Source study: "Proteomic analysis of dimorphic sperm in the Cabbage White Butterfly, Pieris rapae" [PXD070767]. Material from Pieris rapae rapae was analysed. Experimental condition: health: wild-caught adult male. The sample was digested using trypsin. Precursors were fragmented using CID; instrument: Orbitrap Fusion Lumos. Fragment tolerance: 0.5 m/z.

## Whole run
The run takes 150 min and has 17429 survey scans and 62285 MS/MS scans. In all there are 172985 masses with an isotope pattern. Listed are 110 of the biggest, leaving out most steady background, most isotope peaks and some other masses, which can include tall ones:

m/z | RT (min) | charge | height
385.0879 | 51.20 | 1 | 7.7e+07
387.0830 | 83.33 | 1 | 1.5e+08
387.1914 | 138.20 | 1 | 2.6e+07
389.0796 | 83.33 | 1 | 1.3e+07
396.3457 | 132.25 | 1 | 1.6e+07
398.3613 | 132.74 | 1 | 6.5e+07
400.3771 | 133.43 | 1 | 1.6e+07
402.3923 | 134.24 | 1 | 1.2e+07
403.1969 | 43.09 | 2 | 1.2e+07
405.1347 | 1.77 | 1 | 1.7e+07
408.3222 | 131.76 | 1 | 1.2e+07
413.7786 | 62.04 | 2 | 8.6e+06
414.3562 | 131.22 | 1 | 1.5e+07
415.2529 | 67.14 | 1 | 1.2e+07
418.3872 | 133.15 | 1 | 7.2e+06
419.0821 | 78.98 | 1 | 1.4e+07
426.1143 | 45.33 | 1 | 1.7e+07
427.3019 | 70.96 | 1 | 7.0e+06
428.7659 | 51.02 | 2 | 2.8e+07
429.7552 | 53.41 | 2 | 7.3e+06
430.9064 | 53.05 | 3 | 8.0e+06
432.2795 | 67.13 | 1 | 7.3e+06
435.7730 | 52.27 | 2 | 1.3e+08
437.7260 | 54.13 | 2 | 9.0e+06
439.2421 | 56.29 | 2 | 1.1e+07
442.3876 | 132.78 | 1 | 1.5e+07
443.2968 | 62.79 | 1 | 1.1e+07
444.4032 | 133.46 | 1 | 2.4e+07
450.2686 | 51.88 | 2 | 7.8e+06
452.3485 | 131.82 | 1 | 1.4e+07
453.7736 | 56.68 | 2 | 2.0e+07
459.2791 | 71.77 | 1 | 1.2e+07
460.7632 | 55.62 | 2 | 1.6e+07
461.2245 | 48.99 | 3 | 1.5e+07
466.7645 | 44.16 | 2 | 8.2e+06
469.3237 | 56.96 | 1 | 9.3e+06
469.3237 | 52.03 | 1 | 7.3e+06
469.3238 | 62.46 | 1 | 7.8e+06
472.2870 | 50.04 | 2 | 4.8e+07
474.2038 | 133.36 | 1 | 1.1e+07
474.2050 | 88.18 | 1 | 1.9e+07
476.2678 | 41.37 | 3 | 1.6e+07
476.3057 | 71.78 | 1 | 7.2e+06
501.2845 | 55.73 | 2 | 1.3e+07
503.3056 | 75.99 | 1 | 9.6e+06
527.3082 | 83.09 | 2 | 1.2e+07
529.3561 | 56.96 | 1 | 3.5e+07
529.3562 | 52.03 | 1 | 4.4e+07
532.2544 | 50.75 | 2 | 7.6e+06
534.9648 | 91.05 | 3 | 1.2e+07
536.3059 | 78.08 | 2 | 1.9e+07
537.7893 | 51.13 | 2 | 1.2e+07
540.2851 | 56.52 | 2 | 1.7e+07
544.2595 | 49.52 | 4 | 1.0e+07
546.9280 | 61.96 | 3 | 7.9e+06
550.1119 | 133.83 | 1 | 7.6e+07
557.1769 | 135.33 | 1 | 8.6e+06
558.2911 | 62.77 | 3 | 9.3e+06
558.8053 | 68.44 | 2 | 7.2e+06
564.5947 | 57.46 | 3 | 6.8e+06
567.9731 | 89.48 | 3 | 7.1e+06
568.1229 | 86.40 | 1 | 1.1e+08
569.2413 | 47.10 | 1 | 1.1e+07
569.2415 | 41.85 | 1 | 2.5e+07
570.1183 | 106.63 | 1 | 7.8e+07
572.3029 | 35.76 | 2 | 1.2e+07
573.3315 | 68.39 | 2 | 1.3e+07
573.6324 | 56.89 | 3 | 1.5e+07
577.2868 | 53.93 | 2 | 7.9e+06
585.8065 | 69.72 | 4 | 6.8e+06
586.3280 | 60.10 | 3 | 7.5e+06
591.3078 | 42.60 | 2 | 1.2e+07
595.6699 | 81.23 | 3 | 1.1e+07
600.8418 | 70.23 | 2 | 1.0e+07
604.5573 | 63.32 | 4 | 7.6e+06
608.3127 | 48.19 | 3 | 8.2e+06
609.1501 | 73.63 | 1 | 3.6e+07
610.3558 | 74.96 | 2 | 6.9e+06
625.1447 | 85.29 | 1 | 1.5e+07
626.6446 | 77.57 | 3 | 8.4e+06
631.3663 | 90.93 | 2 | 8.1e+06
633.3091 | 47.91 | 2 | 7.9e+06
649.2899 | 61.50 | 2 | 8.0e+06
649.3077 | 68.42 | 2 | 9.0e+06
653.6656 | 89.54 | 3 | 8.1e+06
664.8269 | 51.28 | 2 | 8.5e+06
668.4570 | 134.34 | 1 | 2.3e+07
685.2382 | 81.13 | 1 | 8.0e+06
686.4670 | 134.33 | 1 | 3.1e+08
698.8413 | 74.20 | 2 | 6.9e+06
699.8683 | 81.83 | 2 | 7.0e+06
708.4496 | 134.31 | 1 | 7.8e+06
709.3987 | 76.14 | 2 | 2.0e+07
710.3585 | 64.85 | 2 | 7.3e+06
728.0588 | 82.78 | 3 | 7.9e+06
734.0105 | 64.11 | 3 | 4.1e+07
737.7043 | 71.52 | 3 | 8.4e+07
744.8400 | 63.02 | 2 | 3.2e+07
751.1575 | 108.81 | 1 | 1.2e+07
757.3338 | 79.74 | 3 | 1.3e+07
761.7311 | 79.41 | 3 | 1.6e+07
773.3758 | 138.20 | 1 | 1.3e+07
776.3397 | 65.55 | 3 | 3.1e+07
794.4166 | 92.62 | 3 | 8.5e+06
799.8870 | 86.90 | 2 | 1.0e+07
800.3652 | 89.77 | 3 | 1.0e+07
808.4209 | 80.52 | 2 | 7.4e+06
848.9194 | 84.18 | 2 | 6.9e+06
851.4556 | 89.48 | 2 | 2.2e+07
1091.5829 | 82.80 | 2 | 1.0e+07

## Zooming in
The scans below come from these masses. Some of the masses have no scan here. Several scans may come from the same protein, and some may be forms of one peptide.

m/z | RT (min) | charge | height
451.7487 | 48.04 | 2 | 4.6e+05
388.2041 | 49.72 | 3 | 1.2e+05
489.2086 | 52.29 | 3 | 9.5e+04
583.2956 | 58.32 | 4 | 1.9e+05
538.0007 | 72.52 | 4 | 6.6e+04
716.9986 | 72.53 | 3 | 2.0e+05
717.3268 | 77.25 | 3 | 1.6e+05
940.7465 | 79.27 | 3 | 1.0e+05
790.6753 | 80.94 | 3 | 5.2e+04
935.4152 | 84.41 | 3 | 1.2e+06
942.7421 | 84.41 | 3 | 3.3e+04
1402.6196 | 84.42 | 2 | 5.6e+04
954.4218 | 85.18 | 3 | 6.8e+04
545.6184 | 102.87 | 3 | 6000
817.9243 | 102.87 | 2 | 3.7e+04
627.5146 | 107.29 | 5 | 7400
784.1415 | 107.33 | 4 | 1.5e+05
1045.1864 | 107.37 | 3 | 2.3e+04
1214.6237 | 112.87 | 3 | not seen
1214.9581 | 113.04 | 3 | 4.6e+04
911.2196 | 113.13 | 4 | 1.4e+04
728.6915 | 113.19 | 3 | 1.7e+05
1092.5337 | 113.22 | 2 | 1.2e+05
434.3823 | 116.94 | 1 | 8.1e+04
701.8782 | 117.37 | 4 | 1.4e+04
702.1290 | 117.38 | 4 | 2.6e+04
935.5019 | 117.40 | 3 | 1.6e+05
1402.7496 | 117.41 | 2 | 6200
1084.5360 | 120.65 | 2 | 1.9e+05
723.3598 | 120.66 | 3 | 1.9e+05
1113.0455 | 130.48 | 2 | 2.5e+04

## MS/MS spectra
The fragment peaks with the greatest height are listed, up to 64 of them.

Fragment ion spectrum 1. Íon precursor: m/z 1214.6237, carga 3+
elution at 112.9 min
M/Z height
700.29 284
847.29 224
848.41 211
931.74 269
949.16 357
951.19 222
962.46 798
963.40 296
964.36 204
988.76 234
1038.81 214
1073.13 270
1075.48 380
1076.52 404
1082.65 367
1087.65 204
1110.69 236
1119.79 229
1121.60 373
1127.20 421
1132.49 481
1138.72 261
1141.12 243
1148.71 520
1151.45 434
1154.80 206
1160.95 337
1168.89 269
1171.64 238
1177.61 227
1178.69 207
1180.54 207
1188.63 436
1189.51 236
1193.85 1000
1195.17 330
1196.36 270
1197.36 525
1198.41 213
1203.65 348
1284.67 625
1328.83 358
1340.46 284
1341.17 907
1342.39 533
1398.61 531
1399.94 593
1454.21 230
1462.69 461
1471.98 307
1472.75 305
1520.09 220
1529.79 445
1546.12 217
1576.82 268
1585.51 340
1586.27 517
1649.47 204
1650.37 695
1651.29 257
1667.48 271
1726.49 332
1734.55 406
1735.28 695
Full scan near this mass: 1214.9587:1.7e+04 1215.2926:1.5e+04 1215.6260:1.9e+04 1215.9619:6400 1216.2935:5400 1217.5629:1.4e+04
Top candidate: C(cam)GTEVYKLPPLTAASC(cam)IITSGSFILDFNIQGIR
Posterior probability: 90%
Alternative assignments: none
Ion assignments:
- y6+, 700.29
- y7+ +F, 847.29
- y8+ +D, 962.46
- y9+ +L, 1075.48
- y10+ +I, 1188.63
- b17++, 931.74
- b19++ +IT, 1038.81
- b21++ +SG, 1110.69
- b25++, 1341.17
- b26++ +D, 1398.61
- b27++ +F, 1471.98
- b29++ +NI, 1585.51
- b30++ +Q, 1649.47
- b32++ +GI, 1734.55
- y10-NH3+, 1171.64
- b20-H2O++, 1073.13
- y8+ M+1, 963.40
- y10+ M+1, 1189.51

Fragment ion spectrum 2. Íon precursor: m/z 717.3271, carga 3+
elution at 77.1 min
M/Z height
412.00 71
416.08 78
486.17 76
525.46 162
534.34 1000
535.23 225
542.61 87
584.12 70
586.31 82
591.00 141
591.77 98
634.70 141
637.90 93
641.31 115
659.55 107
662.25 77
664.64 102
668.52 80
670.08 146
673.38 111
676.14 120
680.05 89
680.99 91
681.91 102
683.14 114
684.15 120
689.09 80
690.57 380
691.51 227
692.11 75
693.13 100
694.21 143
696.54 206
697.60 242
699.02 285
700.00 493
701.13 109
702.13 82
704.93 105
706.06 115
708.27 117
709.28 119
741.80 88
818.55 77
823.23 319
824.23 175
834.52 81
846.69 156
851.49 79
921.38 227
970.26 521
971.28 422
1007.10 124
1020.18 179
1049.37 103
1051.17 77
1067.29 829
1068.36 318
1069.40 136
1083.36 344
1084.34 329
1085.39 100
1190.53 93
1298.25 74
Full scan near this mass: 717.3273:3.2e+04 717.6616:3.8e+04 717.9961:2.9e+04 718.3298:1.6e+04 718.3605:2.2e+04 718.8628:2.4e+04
Top candidate: unassigned

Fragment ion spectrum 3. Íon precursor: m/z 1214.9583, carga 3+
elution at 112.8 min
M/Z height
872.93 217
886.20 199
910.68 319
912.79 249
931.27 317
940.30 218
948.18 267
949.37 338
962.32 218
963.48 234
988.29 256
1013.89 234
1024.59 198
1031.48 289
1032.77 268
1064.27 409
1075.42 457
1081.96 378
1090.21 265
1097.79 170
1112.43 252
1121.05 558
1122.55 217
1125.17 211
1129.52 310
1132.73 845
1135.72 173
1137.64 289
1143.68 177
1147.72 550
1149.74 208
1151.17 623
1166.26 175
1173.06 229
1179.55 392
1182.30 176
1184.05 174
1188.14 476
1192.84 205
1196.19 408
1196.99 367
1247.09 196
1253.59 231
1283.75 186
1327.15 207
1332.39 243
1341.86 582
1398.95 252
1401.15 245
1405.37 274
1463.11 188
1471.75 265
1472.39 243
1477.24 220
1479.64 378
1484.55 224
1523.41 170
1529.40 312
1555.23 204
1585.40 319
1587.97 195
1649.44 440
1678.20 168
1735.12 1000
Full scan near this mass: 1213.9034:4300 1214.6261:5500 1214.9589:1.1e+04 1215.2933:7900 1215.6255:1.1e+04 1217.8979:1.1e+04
Top candidate: C(cam)GTEVYKLPPLTAASC(cam)IITSGSFILDFNIQGIR via the M+1 peak
Posterior probability: 30%
Alternative assignments: none
Ion assignments:
- y8+, 962.32
- y9+ +L, 1075.42
- y13+, 1479.64
- y22++, 1192.84
- y28+++, 1032.77
- b17++, 931.27
- b18++ +I, 988.29
- b20++ +TS, 1081.96
- b27++, 1471.75
- b29++ +NI, 1585.40
- b30++ +Q, 1649.44
- b31++ +G, 1678.20
- b9-NH3+, 1031.48

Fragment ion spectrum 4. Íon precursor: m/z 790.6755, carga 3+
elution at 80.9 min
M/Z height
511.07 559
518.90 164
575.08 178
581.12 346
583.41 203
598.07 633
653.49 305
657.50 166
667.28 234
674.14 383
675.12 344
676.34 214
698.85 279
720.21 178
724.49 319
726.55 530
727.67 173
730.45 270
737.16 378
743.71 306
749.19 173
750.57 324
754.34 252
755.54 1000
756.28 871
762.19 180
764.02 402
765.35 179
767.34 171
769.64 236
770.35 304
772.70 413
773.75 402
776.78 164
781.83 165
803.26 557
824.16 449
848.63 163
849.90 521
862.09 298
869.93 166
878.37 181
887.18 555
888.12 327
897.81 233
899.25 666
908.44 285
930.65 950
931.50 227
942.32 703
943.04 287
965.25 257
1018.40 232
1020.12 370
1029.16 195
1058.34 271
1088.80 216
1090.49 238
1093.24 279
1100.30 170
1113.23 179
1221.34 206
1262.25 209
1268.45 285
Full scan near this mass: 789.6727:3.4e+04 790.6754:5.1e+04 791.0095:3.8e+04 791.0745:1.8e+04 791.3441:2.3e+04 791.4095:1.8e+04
Top candidate: NAGAGGAVPSEFYMSQEYFC(cam)GK
Posterior probability: 99%
Alternative assignments: none
Ion assignments:
- y4+, 511.07
- y5+ +Y, 674.14
- y6+ +E, 803.26
- y8+ +SQ, 1018.40
- y9++ +M, 575.08
- y11++ +FY, 730.45
- y14++ +PSE, 887.18
- y18++, 1029.16
- y20++ +GA, 1093.24
- b8+, 598.07
- b12+, 1058.34
- b13+ +Y, 1221.34
- b15++ +MS, 720.21
- b17++ +QE, 848.63
- b18++ +Y, 930.65

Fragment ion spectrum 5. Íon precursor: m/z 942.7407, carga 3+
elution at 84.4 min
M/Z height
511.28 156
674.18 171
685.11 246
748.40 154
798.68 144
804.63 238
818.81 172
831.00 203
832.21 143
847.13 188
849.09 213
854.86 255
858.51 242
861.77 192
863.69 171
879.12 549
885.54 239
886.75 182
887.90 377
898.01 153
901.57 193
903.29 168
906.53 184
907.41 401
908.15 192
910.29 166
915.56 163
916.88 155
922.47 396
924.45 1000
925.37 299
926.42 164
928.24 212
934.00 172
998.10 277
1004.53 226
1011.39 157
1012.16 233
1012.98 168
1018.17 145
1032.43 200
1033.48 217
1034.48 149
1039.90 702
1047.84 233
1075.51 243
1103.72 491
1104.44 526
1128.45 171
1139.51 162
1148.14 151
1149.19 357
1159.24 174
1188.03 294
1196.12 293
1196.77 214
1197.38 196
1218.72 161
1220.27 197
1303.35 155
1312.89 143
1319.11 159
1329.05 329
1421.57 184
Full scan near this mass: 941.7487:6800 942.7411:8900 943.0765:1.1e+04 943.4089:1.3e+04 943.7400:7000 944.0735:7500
Top candidate: VATYNAGAGGAVPSEFYMSQEYFC(cam)GK plus a sodium ion in place of a proton (+21.982 Da), site not determined
Posterior probability: 90%
Alternative assignments: none
Ion assignments:
- y4+, 511.28
- y5+ +Y, 674.18
- y9+, 1149.19
- y14++, 898.01
- y17++ +GAV, 1011.39
- y18++ +G, 1039.90
- y19++ +A, 1075.51
- y20++ +G, 1104.44
- y21++ +A, 1139.51
- y22++ +N, 1196.77
- y24++ +TY, 1329.05
- b8+, 748.40
- b12+, 1032.43

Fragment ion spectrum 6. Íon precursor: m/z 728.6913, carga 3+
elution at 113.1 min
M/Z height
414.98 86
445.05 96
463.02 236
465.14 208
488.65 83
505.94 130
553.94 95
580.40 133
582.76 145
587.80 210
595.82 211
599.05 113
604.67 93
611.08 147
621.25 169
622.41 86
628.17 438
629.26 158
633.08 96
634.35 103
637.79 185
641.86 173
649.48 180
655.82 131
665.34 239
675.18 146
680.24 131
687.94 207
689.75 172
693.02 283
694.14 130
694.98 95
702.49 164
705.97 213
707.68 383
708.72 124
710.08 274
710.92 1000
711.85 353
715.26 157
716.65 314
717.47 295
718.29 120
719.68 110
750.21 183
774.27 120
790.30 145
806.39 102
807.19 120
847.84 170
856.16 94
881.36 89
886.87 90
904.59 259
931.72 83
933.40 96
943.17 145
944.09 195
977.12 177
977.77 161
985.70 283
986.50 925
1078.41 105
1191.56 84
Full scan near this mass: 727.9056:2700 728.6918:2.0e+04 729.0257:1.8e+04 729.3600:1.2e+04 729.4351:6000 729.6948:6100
Top candidate: NVYLFISQLYSDIYNM(ox)GK
Posterior probability: 98%
Alternative assignments: none
Ion assignments:
- y4+, 465.14
- y5+ +Y, 628.17
- y7+ +DI, 856.16
- y8+ +S, 943.17
- y9++ +Y, 553.94
- y13++, 774.27
- y14++ +F, 847.84
- y15++ +L, 904.59
- b6+, 750.21
- b9+ +SQL, 1078.41
- b10++ +Y, 621.25
- y5+ M+1, 629.26

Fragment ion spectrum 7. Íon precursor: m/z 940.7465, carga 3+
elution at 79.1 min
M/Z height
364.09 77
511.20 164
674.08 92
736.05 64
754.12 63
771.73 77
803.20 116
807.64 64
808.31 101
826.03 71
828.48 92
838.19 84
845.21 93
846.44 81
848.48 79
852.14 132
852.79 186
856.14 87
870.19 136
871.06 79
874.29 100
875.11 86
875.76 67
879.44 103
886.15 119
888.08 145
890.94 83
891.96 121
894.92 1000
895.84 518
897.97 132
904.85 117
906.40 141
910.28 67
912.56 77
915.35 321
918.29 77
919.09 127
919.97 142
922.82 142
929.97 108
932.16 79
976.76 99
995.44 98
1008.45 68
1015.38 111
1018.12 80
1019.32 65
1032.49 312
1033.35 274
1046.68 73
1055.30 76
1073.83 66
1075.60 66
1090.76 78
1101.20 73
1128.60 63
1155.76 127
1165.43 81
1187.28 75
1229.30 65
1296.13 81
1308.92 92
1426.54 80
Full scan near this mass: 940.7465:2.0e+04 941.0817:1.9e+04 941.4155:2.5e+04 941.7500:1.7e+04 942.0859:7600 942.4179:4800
Against scan 5, the neutral mass is about 5.98 Da lighter. The peaks in common include that scan's b12+, y4+ and y5+. Shifted by that mass, divided by the ion's charge: scan 5's y14++ to 894.92, y17++ to 1008.45, y20++ to 1101.20.
Top candidate: VATYNAGAGGAVPSEFYM(ox)SQEYFC(cam)GK
Posterior probability: 90%
Alternative assignments: none
Ion assignments:
- y3+ +C(cam)GK, 364.09
- y4+ +F, 511.20
- y5+ +Y, 674.08
- y6+ +E, 803.20
- y9+ +M(ox)SQ, 1165.43
- y14++, 894.92
- y17++ +GAV, 1008.45
- y20++ +GAG, 1101.20
- b12+, 1032.49
- b17++, 828.48
- b22++, 1155.76
- b23++ +F, 1229.30
- b24++ +C(cam), 1308.92
- b11-H2O+, 915.35
- b12-NH3+, 1015.38

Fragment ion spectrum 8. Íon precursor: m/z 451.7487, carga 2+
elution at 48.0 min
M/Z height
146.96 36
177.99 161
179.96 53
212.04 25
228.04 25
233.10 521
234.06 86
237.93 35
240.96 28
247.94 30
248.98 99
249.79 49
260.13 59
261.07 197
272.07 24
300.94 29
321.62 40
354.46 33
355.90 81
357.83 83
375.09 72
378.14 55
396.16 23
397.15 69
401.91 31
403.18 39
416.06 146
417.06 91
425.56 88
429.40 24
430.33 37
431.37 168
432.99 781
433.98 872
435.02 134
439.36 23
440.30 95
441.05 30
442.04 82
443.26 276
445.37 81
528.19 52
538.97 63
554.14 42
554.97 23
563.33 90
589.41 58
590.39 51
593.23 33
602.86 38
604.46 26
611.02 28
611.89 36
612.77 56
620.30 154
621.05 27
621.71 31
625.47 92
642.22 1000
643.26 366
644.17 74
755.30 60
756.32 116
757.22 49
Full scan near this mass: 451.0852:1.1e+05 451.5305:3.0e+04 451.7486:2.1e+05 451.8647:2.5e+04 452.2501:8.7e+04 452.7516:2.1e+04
Top candidate: FINMHIK
Posterior probability: 99%
Alternative assignments: none
Ion assignments:
- y1+ +K, 146.96
- y2+ +I, 260.13
- y3+ +H, 397.15
- y4+ +M, 528.19
- y5+ +N, 642.22
- y6+ +I, 755.30
- b2+ +FI, 261.07
- b3+ +N, 375.09
- b6+ +MHI, 756.32
- a2+, 233.10
- b6+ M+1, 757.22

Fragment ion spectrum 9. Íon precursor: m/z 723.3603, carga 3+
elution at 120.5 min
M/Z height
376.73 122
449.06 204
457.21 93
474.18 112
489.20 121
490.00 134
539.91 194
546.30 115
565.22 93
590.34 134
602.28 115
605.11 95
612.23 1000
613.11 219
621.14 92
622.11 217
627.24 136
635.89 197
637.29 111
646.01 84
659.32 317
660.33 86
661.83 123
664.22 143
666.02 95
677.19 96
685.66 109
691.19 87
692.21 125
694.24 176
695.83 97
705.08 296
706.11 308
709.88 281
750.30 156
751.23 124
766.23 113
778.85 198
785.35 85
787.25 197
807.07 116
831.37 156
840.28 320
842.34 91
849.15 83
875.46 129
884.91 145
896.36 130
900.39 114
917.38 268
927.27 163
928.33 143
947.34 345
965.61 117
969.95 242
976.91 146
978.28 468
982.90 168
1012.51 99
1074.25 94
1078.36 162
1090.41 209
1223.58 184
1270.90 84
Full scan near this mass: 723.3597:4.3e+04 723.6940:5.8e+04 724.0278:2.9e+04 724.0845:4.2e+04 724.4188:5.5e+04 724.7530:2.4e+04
Against scan 6, the neutral mass is about 15.99 Da lighter. The peaks in common include that scan's b6+ and b10++. Moved by the same mass, divided by the ion's charge: that scan's y4+ to 449.06, y5+ to 612.23, y7+ to 840.28, y8+ to 927.27, y13++ to 766.23.
Top candidate: NVYLFISQLYSDIYNMGK
Posterior probability: 99%
Alternative assignments: none
Ion assignments:
- y4+, 449.06
- y5+ +Y, 612.23
- y7+ +DI, 840.28
- y8+ +S, 927.27
- y9+ +Y, 1090.41
- y10++ +L, 602.28
- y12++ +SQ, 709.88
- y13++ +I, 766.23
- y15++ +LF, 896.36
- y16++ +Y, 978.28
- b5+, 637.29
- b6+ +I, 750.30
- b9++ +SQL, 539.91
- b10++ +Y, 621.14
- b13++ +SDI, 778.85
- b15++ +YN, 917.38
- b16++ +M, 982.90
- b8-H2O+, 947.34
- b10-H2O+, 1223.58
- y5+ M+1, 613.11

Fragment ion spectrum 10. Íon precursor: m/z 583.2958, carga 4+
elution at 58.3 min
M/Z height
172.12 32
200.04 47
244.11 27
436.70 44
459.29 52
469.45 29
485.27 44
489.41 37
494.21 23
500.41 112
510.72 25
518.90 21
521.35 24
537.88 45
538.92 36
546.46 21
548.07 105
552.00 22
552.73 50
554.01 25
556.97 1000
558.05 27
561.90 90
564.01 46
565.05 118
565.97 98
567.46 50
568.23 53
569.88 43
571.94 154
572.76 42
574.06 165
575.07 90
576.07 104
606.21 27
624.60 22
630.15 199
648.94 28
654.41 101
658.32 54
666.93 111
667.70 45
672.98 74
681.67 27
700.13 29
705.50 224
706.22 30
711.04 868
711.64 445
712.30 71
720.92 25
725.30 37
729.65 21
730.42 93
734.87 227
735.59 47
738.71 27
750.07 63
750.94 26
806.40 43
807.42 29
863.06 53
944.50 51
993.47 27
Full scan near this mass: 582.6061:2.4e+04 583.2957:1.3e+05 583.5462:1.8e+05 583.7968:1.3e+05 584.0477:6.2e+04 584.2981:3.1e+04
Top candidate: (cam)-AADQYLINEHVHIATDHLGR
Posterior probability: 65%
Alternative assignments: none
Ion assignments:
- y13++, 750.07
- y13+++, 500.41
- y14++ +I, 806.40
- y15++ +L, 863.06
- y15+++, 576.07
- y16++ +Y, 944.50
- y16+++, 630.15
- y18+++ +DQ, 711.04
- y19+++ +A, 734.87
- b2+ +(cam)-AA, 200.04
- b5+ +DQY, 606.21
- b17++, 993.47
- a2+, 172.12

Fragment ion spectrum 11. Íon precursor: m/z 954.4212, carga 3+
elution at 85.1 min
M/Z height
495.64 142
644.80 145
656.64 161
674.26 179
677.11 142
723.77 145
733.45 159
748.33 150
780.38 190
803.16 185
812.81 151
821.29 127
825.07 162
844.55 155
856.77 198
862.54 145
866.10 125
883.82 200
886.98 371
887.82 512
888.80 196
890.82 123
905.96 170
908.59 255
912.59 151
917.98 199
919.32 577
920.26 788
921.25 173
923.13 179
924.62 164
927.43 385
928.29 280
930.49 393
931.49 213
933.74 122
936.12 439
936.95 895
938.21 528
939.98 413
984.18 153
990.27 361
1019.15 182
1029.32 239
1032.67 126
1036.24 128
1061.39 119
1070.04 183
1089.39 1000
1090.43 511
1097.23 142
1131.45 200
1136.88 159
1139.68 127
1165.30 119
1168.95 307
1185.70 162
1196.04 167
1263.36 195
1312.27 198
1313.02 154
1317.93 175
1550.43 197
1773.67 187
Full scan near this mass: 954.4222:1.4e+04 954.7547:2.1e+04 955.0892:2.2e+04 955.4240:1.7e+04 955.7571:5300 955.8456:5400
Top candidate: (cam)-VATYNAGAGGAVPSEFYMSQEYFC(cam)GK
Posterior probability: 40%
Alternative assignments: none
Ion assignments:
- y5+, 674.26
- y6+ +E, 803.16
- y10+, 1312.27
- y10++, 656.64
- y14++, 886.98
- y15++ +V, 936.12
- y18++ +GGA, 1029.32
- y22++, 1185.70
- y24++ +TY, 1317.93
- b6+, 677.11
- b10+, 919.32
- b11+ +A, 990.27
- b12+ +V, 1089.39
- b17++, 856.77
- y15-H2O++, 927.43
- a12+, 1061.39
- b12+ M+1, 1090.43

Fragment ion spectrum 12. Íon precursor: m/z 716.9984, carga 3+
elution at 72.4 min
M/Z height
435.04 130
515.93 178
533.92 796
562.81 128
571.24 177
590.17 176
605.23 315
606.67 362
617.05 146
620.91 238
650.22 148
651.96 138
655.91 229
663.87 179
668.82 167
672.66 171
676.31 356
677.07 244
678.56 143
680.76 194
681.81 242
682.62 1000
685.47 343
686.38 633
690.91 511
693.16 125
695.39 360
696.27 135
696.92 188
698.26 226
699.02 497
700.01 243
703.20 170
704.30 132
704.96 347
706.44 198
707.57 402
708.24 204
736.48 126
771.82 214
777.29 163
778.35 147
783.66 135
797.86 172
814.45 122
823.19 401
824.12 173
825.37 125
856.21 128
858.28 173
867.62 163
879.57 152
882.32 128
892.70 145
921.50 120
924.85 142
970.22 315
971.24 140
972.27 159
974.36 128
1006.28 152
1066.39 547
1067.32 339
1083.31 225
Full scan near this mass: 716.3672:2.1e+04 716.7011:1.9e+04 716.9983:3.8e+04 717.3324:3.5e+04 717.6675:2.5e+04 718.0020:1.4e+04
Top candidate: HYDYMLFLPNGHSYYTK
Posterior probability: 90%
Alternative assignments: none
Ion assignments:
- y9+, 1066.39
- y9++, 533.92
- y10++ +L, 590.17
- y11++ +F, 663.87
- y14++ +YML, 867.62
- y15++ +D, 924.85
- y16++ +Y, 1006.28
- b6+, 823.19
- b7+ +F, 970.22
- b8+ +L, 1083.31
- b11++ +PNG, 676.31
- b6+ M+1, 824.12
- b7+ M+1, 971.24
- y9+ M+1, 1067.32

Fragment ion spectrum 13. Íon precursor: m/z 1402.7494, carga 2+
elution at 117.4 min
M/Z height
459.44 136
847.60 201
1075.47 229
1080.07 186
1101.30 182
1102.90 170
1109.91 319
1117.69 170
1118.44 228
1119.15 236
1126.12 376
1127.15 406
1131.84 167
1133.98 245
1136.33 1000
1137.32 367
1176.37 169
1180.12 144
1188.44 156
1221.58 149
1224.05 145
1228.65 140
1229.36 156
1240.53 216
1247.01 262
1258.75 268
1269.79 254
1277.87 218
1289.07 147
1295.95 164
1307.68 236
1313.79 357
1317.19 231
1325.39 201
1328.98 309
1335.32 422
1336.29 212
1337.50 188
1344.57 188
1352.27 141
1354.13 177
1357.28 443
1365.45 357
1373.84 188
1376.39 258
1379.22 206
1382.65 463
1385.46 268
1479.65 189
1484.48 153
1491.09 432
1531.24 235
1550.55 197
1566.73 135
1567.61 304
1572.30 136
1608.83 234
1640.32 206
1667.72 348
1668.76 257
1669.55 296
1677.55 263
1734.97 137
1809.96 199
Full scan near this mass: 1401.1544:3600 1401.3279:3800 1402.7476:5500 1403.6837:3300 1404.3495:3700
Top candidate: LPPLTAASC(cam)IITSGSFILDFNIQGIR
Posterior probability: 90%
Alternative assignments: none
Ion assignments:
- y9+, 1075.47
- y10+ +I, 1188.44
- y11+ +F, 1335.32
- y13+ +GS, 1479.65
- y14+ +S, 1566.73
- y15+ +T, 1667.72
- b13+, 1325.39
- b14+ +G, 1382.65
- y11+ M+1, 1336.29
- y15+ M+1, 1668.76

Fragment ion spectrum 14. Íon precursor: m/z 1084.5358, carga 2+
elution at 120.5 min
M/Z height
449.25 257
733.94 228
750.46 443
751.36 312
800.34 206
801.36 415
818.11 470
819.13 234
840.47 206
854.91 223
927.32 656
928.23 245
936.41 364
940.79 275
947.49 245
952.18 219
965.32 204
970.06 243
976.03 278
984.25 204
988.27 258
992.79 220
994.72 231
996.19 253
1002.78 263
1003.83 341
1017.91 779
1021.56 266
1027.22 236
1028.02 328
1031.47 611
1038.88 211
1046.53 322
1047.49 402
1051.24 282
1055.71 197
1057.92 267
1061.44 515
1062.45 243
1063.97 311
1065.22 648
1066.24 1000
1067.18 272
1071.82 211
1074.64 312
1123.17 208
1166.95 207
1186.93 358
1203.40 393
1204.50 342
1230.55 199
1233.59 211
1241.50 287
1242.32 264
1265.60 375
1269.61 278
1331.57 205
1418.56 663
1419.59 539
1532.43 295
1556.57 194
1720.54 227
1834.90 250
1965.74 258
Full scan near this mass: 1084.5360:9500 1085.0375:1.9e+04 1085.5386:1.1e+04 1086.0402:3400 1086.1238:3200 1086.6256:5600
The same neutral mass as scan 9, at another charge and at about the same time. The peaks in common include scan 9's b6+, y4+, y7+ and y8+.
Top candidate: NVYLFISQLYSDIYNMGK
Posterior probability: 90%
Alternative assignments: none
Ion assignments:
- y4+, 449.25
- y7+ +DIY, 840.47
- y8+ +S, 927.32
- y10+ +LY, 1203.40
- y11+ +Q, 1331.57
- y12+ +S, 1418.56
- y17++, 1028.02
- b6+, 750.46
- b8+ +SQ, 965.32
- b10+ +LY, 1241.50
- b13+ +SDI, 1556.57
- b8-H2O+, 947.49
- b9-NH3+, 1061.44
- y8+ M+1, 928.23
- b9-NH3+ M+1, 1062.45
- y10+ M+1, 1204.50
- b10+ M+1, 1242.32
- y12+ M+1, 1419.59

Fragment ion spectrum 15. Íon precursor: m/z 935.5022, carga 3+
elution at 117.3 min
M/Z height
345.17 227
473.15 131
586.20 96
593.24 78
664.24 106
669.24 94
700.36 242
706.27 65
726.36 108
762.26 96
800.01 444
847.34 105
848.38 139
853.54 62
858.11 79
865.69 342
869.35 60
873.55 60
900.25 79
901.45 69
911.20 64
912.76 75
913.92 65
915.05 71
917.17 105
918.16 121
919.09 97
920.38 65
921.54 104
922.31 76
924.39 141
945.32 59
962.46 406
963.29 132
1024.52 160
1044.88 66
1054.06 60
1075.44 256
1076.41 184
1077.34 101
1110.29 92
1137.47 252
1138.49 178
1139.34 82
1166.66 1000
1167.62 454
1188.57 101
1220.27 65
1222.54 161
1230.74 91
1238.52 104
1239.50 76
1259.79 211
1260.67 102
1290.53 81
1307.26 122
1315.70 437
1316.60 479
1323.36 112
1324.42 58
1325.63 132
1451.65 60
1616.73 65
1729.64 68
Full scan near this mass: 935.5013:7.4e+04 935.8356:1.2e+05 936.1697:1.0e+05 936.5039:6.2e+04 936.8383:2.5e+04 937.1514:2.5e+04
Same neutral mass as scan 13, in a different charge state and at about the same time. The peaks in common include scan 13's b13+, y9+ and y10+.
Top candidate: LPPLTAASC(cam)IITSGSFILDFNIQGIR
Posterior probability: 99%
Alternative assignments: none
Ion assignments:
- y3+ +GIR, 345.17
- y4+ +Q, 473.15
- y5+ +I, 586.20
- y6+ +N, 700.36
- y7+ +F, 847.34
- y8+ +D, 962.46
- y9+ +L, 1075.44
- y10+ +I, 1188.57
- b6+, 593.24
- b7+ +A, 664.24
- b10+ +SC(cam)I, 1024.52
- b11+ +I, 1137.47
- b12+ +T, 1238.52
- b13+ +S, 1325.63
- b16+ +GSF, 1616.73
- b17++ +I, 865.69
- b21++, 1110.29
- b22++ +I, 1166.66
- b23++ +Q, 1230.74
- b25++ +GI, 1315.70
- y8-NH3+, 945.32
- b15-H2O+, 1451.65
- b15-H2O++, 726.36
- b16-H2O++, 800.01
- y8+ M+1, 963.29
- y9+ M+1, 1076.41
- b11+ M+1, 1138.49
- b12+ M+1, 1239.50

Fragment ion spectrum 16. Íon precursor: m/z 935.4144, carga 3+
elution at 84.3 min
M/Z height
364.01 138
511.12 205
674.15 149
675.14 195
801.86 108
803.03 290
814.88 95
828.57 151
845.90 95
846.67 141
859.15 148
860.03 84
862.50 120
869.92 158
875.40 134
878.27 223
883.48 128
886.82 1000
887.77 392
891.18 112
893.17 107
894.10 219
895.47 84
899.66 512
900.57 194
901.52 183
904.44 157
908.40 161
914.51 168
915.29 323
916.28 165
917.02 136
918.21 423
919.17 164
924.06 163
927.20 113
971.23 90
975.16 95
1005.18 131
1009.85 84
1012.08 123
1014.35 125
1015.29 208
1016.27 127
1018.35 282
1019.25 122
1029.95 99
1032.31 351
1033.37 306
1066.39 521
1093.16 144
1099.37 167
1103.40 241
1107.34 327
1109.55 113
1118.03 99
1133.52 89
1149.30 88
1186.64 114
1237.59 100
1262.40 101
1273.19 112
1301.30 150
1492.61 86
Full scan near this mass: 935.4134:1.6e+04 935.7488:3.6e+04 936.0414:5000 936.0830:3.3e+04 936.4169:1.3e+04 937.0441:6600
Relative to scan 7, this peptide measures about 16.00 Da lighter. Shared peaks include scan 7's b12+, b17++, y3+, y4+, y5+ and y6+. Shifted by that mass, divided by the ion's charge: scan 7's b24++ to 1301.30, y9+ to 1149.30, y14++ to 886.82, y20++ to 1093.16.
Top candidate: VATYNAGAGGAVPSEFYMSQEYFC(cam)GK
Posterior probability: 90%
Alternative assignments: none
Ion assignments:
- y3+ +C(cam)GK, 364.01
- y4+ +F, 511.12
- y5+ +Y, 674.15
- y6+ +E, 803.03
- y8+ +SQ, 1018.35
- y9+ +M, 1149.30
- y14++, 886.82
- y20++, 1093.16
- b12+, 1032.31
- b16+, 1492.61
- b17++ +Y, 828.57
- b18++ +M, 894.10
- b21++ +SQE, 1066.39
- b24++ +YFC(cam), 1301.30
- b11-H2O+, 915.29
- b12-H2O+, 1014.35
- b12-NH3+, 1015.29
- b11-H2O+ M+1, 916.28
- b12-NH3+ M+1, 1016.27
- y8+ M+1, 1019.25

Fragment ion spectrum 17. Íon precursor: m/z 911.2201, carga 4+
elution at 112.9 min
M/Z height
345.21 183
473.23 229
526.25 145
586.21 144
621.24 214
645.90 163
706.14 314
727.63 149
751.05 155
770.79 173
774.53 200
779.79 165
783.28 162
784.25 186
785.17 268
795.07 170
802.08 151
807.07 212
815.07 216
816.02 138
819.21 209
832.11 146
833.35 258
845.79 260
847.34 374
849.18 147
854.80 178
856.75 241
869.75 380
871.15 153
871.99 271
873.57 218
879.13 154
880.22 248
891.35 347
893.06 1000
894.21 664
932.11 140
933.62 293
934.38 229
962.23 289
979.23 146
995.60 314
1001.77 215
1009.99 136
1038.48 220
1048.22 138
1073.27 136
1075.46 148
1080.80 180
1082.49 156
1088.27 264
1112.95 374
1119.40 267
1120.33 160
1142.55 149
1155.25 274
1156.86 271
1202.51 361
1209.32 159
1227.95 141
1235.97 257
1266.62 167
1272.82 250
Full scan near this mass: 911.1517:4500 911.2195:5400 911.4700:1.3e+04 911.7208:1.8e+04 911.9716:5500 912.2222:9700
The same neutral mass as scan 1, in a different charge state and at about the same time. Recurring here: that scan's b19++, y7+, y8+ and y9+.
Top candidate: C(cam)GTEVYKLPPLTAASC(cam)IITSGSFILDFNIQGIR
Posterior probability: 90%
Alternative assignments: none
Ion assignments:
- y3+ +GIR, 345.21
- y4+ +Q, 473.23
- y5+ +I, 586.21
- y7+ +FN, 847.34
- y8+ +D, 962.23
- y9+ +L, 1075.46
- y16++, 891.35
- b9+, 1048.22
- b15++, 795.07
- b19++, 1038.48
- b23++, 1227.95
- y21++ or y31+++, 1142.55

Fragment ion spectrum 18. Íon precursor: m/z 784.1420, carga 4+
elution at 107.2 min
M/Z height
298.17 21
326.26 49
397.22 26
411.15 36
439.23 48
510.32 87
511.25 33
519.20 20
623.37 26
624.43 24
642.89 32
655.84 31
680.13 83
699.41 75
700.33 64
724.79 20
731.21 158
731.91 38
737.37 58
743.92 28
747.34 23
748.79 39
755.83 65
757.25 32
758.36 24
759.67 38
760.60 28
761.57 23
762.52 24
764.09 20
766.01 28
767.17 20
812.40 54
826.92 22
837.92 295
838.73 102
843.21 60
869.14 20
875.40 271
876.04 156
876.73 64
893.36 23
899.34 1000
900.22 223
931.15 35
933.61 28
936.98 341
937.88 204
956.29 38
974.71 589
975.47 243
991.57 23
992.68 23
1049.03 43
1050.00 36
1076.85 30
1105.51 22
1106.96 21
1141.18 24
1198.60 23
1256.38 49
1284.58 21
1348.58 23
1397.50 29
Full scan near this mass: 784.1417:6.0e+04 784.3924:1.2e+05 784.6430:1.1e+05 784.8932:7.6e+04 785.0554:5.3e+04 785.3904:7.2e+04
Top candidate: VLLIALDDAIDNMLTMYDNHDTIKTER
Posterior probability: 99%
Alternative assignments: none
Ion assignments:
- y6+, 747.34
- y13++, 812.40
- y16++ +NML, 991.57
- y17++ +D, 1049.03
- y18++ +I, 1105.51
- y19++ +A, 1141.18
- y20++ +D, 1198.60
- y21+++ +D, 837.92
- y22+++ +L, 875.40
- y23+++ +A, 899.34
- y24+++ +I, 936.98
- y25+++ +L, 974.71
- b3+ +VLL, 326.26
- b4+ +I, 439.23
- b5+ +A, 510.32
- b6+ +L, 623.37
- b13++, 699.41
- a3+, 298.17
- b5+ M+1, 511.25

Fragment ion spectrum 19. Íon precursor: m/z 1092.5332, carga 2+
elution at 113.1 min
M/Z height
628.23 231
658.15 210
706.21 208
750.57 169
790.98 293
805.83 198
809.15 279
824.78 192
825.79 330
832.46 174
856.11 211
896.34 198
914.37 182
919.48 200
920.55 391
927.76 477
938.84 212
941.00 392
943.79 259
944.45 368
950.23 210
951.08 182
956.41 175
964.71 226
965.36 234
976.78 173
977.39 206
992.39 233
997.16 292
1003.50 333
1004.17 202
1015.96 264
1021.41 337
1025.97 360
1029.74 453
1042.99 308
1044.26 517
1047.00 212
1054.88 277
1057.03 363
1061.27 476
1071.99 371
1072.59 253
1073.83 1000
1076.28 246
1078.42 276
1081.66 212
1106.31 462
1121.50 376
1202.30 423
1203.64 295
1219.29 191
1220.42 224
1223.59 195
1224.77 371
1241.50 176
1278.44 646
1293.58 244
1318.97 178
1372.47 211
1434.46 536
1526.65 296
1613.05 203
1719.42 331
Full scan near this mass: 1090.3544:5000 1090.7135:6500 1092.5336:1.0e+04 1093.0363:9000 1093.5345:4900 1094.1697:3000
The same neutral mass as scan 6, at another charge and at about the same time. Recurring here: scan 6's b9+, y5+ and y7+.
Top candidate: NVYLFISQLYSDIYNM(ox)GK
Posterior probability: 90%
Alternative assignments: none
Ion assignments:
- y5+, 628.23
- y7+ +DI, 856.11
- y9+ +YS, 1106.31
- y10+ +L, 1219.29
- y12+ +SQ, 1434.46
- b8+, 965.36
- b9+ +L, 1078.42
- b10+ +Y, 1241.50
- b10-H2O+, 1223.59

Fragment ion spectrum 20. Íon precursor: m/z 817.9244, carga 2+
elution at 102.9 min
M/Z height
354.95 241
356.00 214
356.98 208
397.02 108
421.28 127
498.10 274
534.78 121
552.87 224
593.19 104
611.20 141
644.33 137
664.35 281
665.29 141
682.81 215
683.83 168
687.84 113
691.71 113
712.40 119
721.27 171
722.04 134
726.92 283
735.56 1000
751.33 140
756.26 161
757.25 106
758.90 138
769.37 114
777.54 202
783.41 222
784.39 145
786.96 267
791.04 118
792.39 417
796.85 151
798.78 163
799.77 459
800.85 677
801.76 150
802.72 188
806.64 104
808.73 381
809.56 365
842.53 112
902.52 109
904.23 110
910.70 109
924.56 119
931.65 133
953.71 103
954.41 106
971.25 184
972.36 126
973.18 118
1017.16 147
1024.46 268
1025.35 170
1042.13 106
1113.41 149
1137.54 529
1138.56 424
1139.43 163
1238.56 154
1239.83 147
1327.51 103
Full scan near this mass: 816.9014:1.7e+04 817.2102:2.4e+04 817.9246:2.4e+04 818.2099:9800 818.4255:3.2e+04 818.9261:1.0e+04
Compared with scan 15, this peptide measures about 1169.65 Da lighter. Recurring here: that scan's b7+, b10+, b11+ and b12+.
Top candidate: LPPLTAASC(cam)IITSGSF
Posterior probability: 98%
Alternative assignments: none
Ion assignments:
- y4+, 397.02
- y5+ +T, 498.10
- y6+ +I, 611.20
- y9+ +SC(cam)I, 971.25
- y11+ +AA, 1113.41
- y13+ +LT, 1327.51
- b4+, 421.28
- b7+ +TAA, 664.35
- b8+ +S, 751.33
- b10+ +C(cam)I, 1024.46
- b11+ +I, 1137.54
- b12+ +T, 1238.56
- b6+ or y6-H2O+, 593.19
- precursor-H2O++, 808.73
- b7+ M+1, 665.29
- y9+ M+1, 972.36
- b10+ M+1, 1025.35
- b11+ M+1, 1138.56

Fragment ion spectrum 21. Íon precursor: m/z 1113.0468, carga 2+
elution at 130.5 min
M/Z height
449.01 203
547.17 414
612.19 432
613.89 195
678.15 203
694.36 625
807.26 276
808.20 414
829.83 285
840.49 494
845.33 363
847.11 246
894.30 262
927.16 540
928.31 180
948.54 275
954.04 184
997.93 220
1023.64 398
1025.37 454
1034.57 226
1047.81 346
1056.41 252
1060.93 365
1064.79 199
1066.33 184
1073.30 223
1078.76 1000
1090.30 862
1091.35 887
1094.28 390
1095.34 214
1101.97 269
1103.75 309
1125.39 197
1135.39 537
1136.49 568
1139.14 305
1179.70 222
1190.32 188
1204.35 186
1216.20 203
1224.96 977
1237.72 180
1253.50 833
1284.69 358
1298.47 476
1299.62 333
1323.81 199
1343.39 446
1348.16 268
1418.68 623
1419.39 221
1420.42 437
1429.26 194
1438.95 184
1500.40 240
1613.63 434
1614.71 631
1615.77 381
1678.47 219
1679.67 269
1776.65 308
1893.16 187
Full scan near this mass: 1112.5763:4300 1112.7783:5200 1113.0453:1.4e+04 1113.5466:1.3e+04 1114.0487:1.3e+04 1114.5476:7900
Against scan 9, this peptide measures about 57.02 Da heavier. The peaks in common include that scan's y4+, y5+, y8+ and y9+. Moved by the same mass: scan 9's b5+ to 694.36, b6+ to 807.26.
Top candidate: (cam)-NVYLFISQLYSDIYNMGK
Posterior probability: 75%
Alternative assignments: none
Ion assignments:
- y4+, 449.01
- y5+ +Y, 612.19
- y8+ +SDI, 927.16
- y9+ +Y, 1090.30
- y12+ +SQL, 1418.68
- y14+ +FI, 1678.47
- b4+, 547.17
- b5+ +F, 694.36
- b6+ +I, 807.26
- b7+ +S, 894.30
- b9+ +QL, 1135.39
- b10+ +Y, 1298.47
- b12+ +SD, 1500.40
- b13+ +I, 1613.63
- b14+ +Y, 1776.65
- y9-NH3+, 1073.30
- precursor-H2O++, 1103.75
- y8+ M+1, 928.31
- b10+ M+1, 1299.62

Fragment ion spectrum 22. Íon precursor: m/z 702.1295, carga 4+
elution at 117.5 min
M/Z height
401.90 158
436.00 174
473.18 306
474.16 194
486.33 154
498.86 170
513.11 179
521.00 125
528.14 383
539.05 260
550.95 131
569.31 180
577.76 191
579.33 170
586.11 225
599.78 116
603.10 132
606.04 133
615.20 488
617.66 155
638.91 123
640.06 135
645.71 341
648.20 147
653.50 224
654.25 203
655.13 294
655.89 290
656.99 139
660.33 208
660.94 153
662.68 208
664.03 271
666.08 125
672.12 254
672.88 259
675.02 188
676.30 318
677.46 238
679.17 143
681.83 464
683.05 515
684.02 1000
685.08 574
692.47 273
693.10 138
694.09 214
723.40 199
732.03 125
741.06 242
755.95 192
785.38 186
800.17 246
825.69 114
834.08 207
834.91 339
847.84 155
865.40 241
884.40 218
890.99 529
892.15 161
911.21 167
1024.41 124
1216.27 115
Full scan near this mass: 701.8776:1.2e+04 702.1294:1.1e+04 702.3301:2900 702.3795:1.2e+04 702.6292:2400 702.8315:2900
Top candidate: LPPLTAASC(cam)IITSGSFILDFNIQGIR via the M+1 peak
Posterior probability: 30%
Alternative assignments: none
Ion assignments:
- y4+, 473.18
- y5+ +I, 586.11
- y15++, 834.91
- y16++ +I, 890.99
- b7+, 664.03
- b9+ +SC(cam), 911.21
- b10+ +I, 1024.41
- b17++, 865.40

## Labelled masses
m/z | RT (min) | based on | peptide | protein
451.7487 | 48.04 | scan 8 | FINMHIK | Uncharacterized protein (A0A821TPQ8)
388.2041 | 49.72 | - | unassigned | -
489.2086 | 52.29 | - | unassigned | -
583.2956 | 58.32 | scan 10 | (cam)-AADQYLINEHVHIATDHLGR (uncertain) | Uncharacterized protein (A0A821TPQ8), if the peptide is right
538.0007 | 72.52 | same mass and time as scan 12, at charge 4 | HYDYMLFLPNGHSYYTK | Uncharacterized protein (A0A821TPQ8)
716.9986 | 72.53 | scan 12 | HYDYMLFLPNGHSYYTK | Uncharacterized protein (A0A821TPQ8)
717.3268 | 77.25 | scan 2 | unassigned | -
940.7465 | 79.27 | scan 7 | VATYNAGAGGAVPSEFYM(ox)SQEYFC(cam)GK | Uncharacterized protein (A0A821TPQ8)
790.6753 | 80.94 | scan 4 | NAGAGGAVPSEFYMSQEYFC(cam)GK | Uncharacterized protein (A0A821TPQ8)
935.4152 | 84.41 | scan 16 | VATYNAGAGGAVPSEFYMSQEYFC(cam)GK | Uncharacterized protein (A0A821TPQ8)
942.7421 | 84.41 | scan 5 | VATYNAGAGGAVPSEFYMSQEYFC(cam)GK and a sodium ion in place of a proton (+21.982 Da), position not fixed by the fragments | Uncharacterized protein (A0A821TPQ8)
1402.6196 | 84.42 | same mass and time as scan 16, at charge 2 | VATYNAGAGGAVPSEFYMSQEYFC(cam)GK | Uncharacterized protein (A0A821TPQ8)
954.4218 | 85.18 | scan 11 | (cam)-VATYNAGAGGAVPSEFYMSQEYFC(cam)GK (only a guess) | Uncharacterized protein (A0A821TPQ8), if the peptide is right
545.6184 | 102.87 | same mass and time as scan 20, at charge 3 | LPPLTAASC(cam)IITSGSF | Uncharacterized protein (A0A821TPQ8)
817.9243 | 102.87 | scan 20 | LPPLTAASC(cam)IITSGSF | Uncharacterized protein (A0A821TPQ8)
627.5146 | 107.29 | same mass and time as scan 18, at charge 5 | VLLIALDDAIDNMLTMYDNHDTIKTER | Uncharacterized protein (A0A821TPQ8)
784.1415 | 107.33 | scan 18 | VLLIALDDAIDNMLTMYDNHDTIKTER | Uncharacterized protein (A0A821TPQ8)
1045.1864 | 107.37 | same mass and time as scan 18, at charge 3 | VLLIALDDAIDNMLTMYDNHDTIKTER | Uncharacterized protein (A0A821TPQ8)
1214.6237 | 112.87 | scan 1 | C(cam)GTEVYKLPPLTAASC(cam)IITSGSFILDFNIQGIR | Uncharacterized protein (A0A821TPQ8)
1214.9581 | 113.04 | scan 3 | C(cam)GTEVYKLPPLTAASC(cam)IITSGSFILDFNIQGIR via the M+1 peak (only a guess) | Uncharacterized protein (A0A821TPQ8), if the peptide is right
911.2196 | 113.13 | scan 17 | C(cam)GTEVYKLPPLTAASC(cam)IITSGSFILDFNIQGIR | Uncharacterized protein (A0A821TPQ8)
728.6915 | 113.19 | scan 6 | NVYLFISQLYSDIYNM(ox)GK | Uncharacterized protein (A0A821TPQ8)
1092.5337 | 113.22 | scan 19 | NVYLFISQLYSDIYNM(ox)GK | Uncharacterized protein (A0A821TPQ8)
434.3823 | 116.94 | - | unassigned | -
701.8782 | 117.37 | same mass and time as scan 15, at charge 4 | LPPLTAASC(cam)IITSGSFILDFNIQGIR | Uncharacterized protein (A0A821TPQ8)
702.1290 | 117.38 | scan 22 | LPPLTAASC(cam)IITSGSFILDFNIQGIR via the M+1 peak (only a guess) | Uncharacterized protein (A0A821TPQ8), if the peptide is right
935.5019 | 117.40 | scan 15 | LPPLTAASC(cam)IITSGSFILDFNIQGIR | Uncharacterized protein (A0A821TPQ8)
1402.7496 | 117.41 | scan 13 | LPPLTAASC(cam)IITSGSFILDFNIQGIR | Uncharacterized protein (A0A821TPQ8)
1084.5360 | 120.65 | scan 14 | NVYLFISQLYSDIYNMGK | Uncharacterized protein (A0A821TPQ8)
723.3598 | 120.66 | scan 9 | NVYLFISQLYSDIYNMGK | Uncharacterized protein (A0A821TPQ8)
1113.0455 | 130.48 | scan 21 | (cam)-NVYLFISQLYSDIYNMGK (uncertain) | Uncharacterized protein (A0A821TPQ8), if the peptide is right

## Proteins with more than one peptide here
- Scans 1, 4, 5, 6, 7, 8, 9, 12, 13, 14, 15, 16, 17, 18, 19 and 20: 9 peptides of Uncharacterized protein (PMACD_LOCUS9057, A0A821TPQ8, Pieris macdunnoughi). These scans cover residues 89-95, 99-169, 246-278 and 281-297 of its 456 residues. Scans 3, 10, 11, 21 and 22 may belong here too.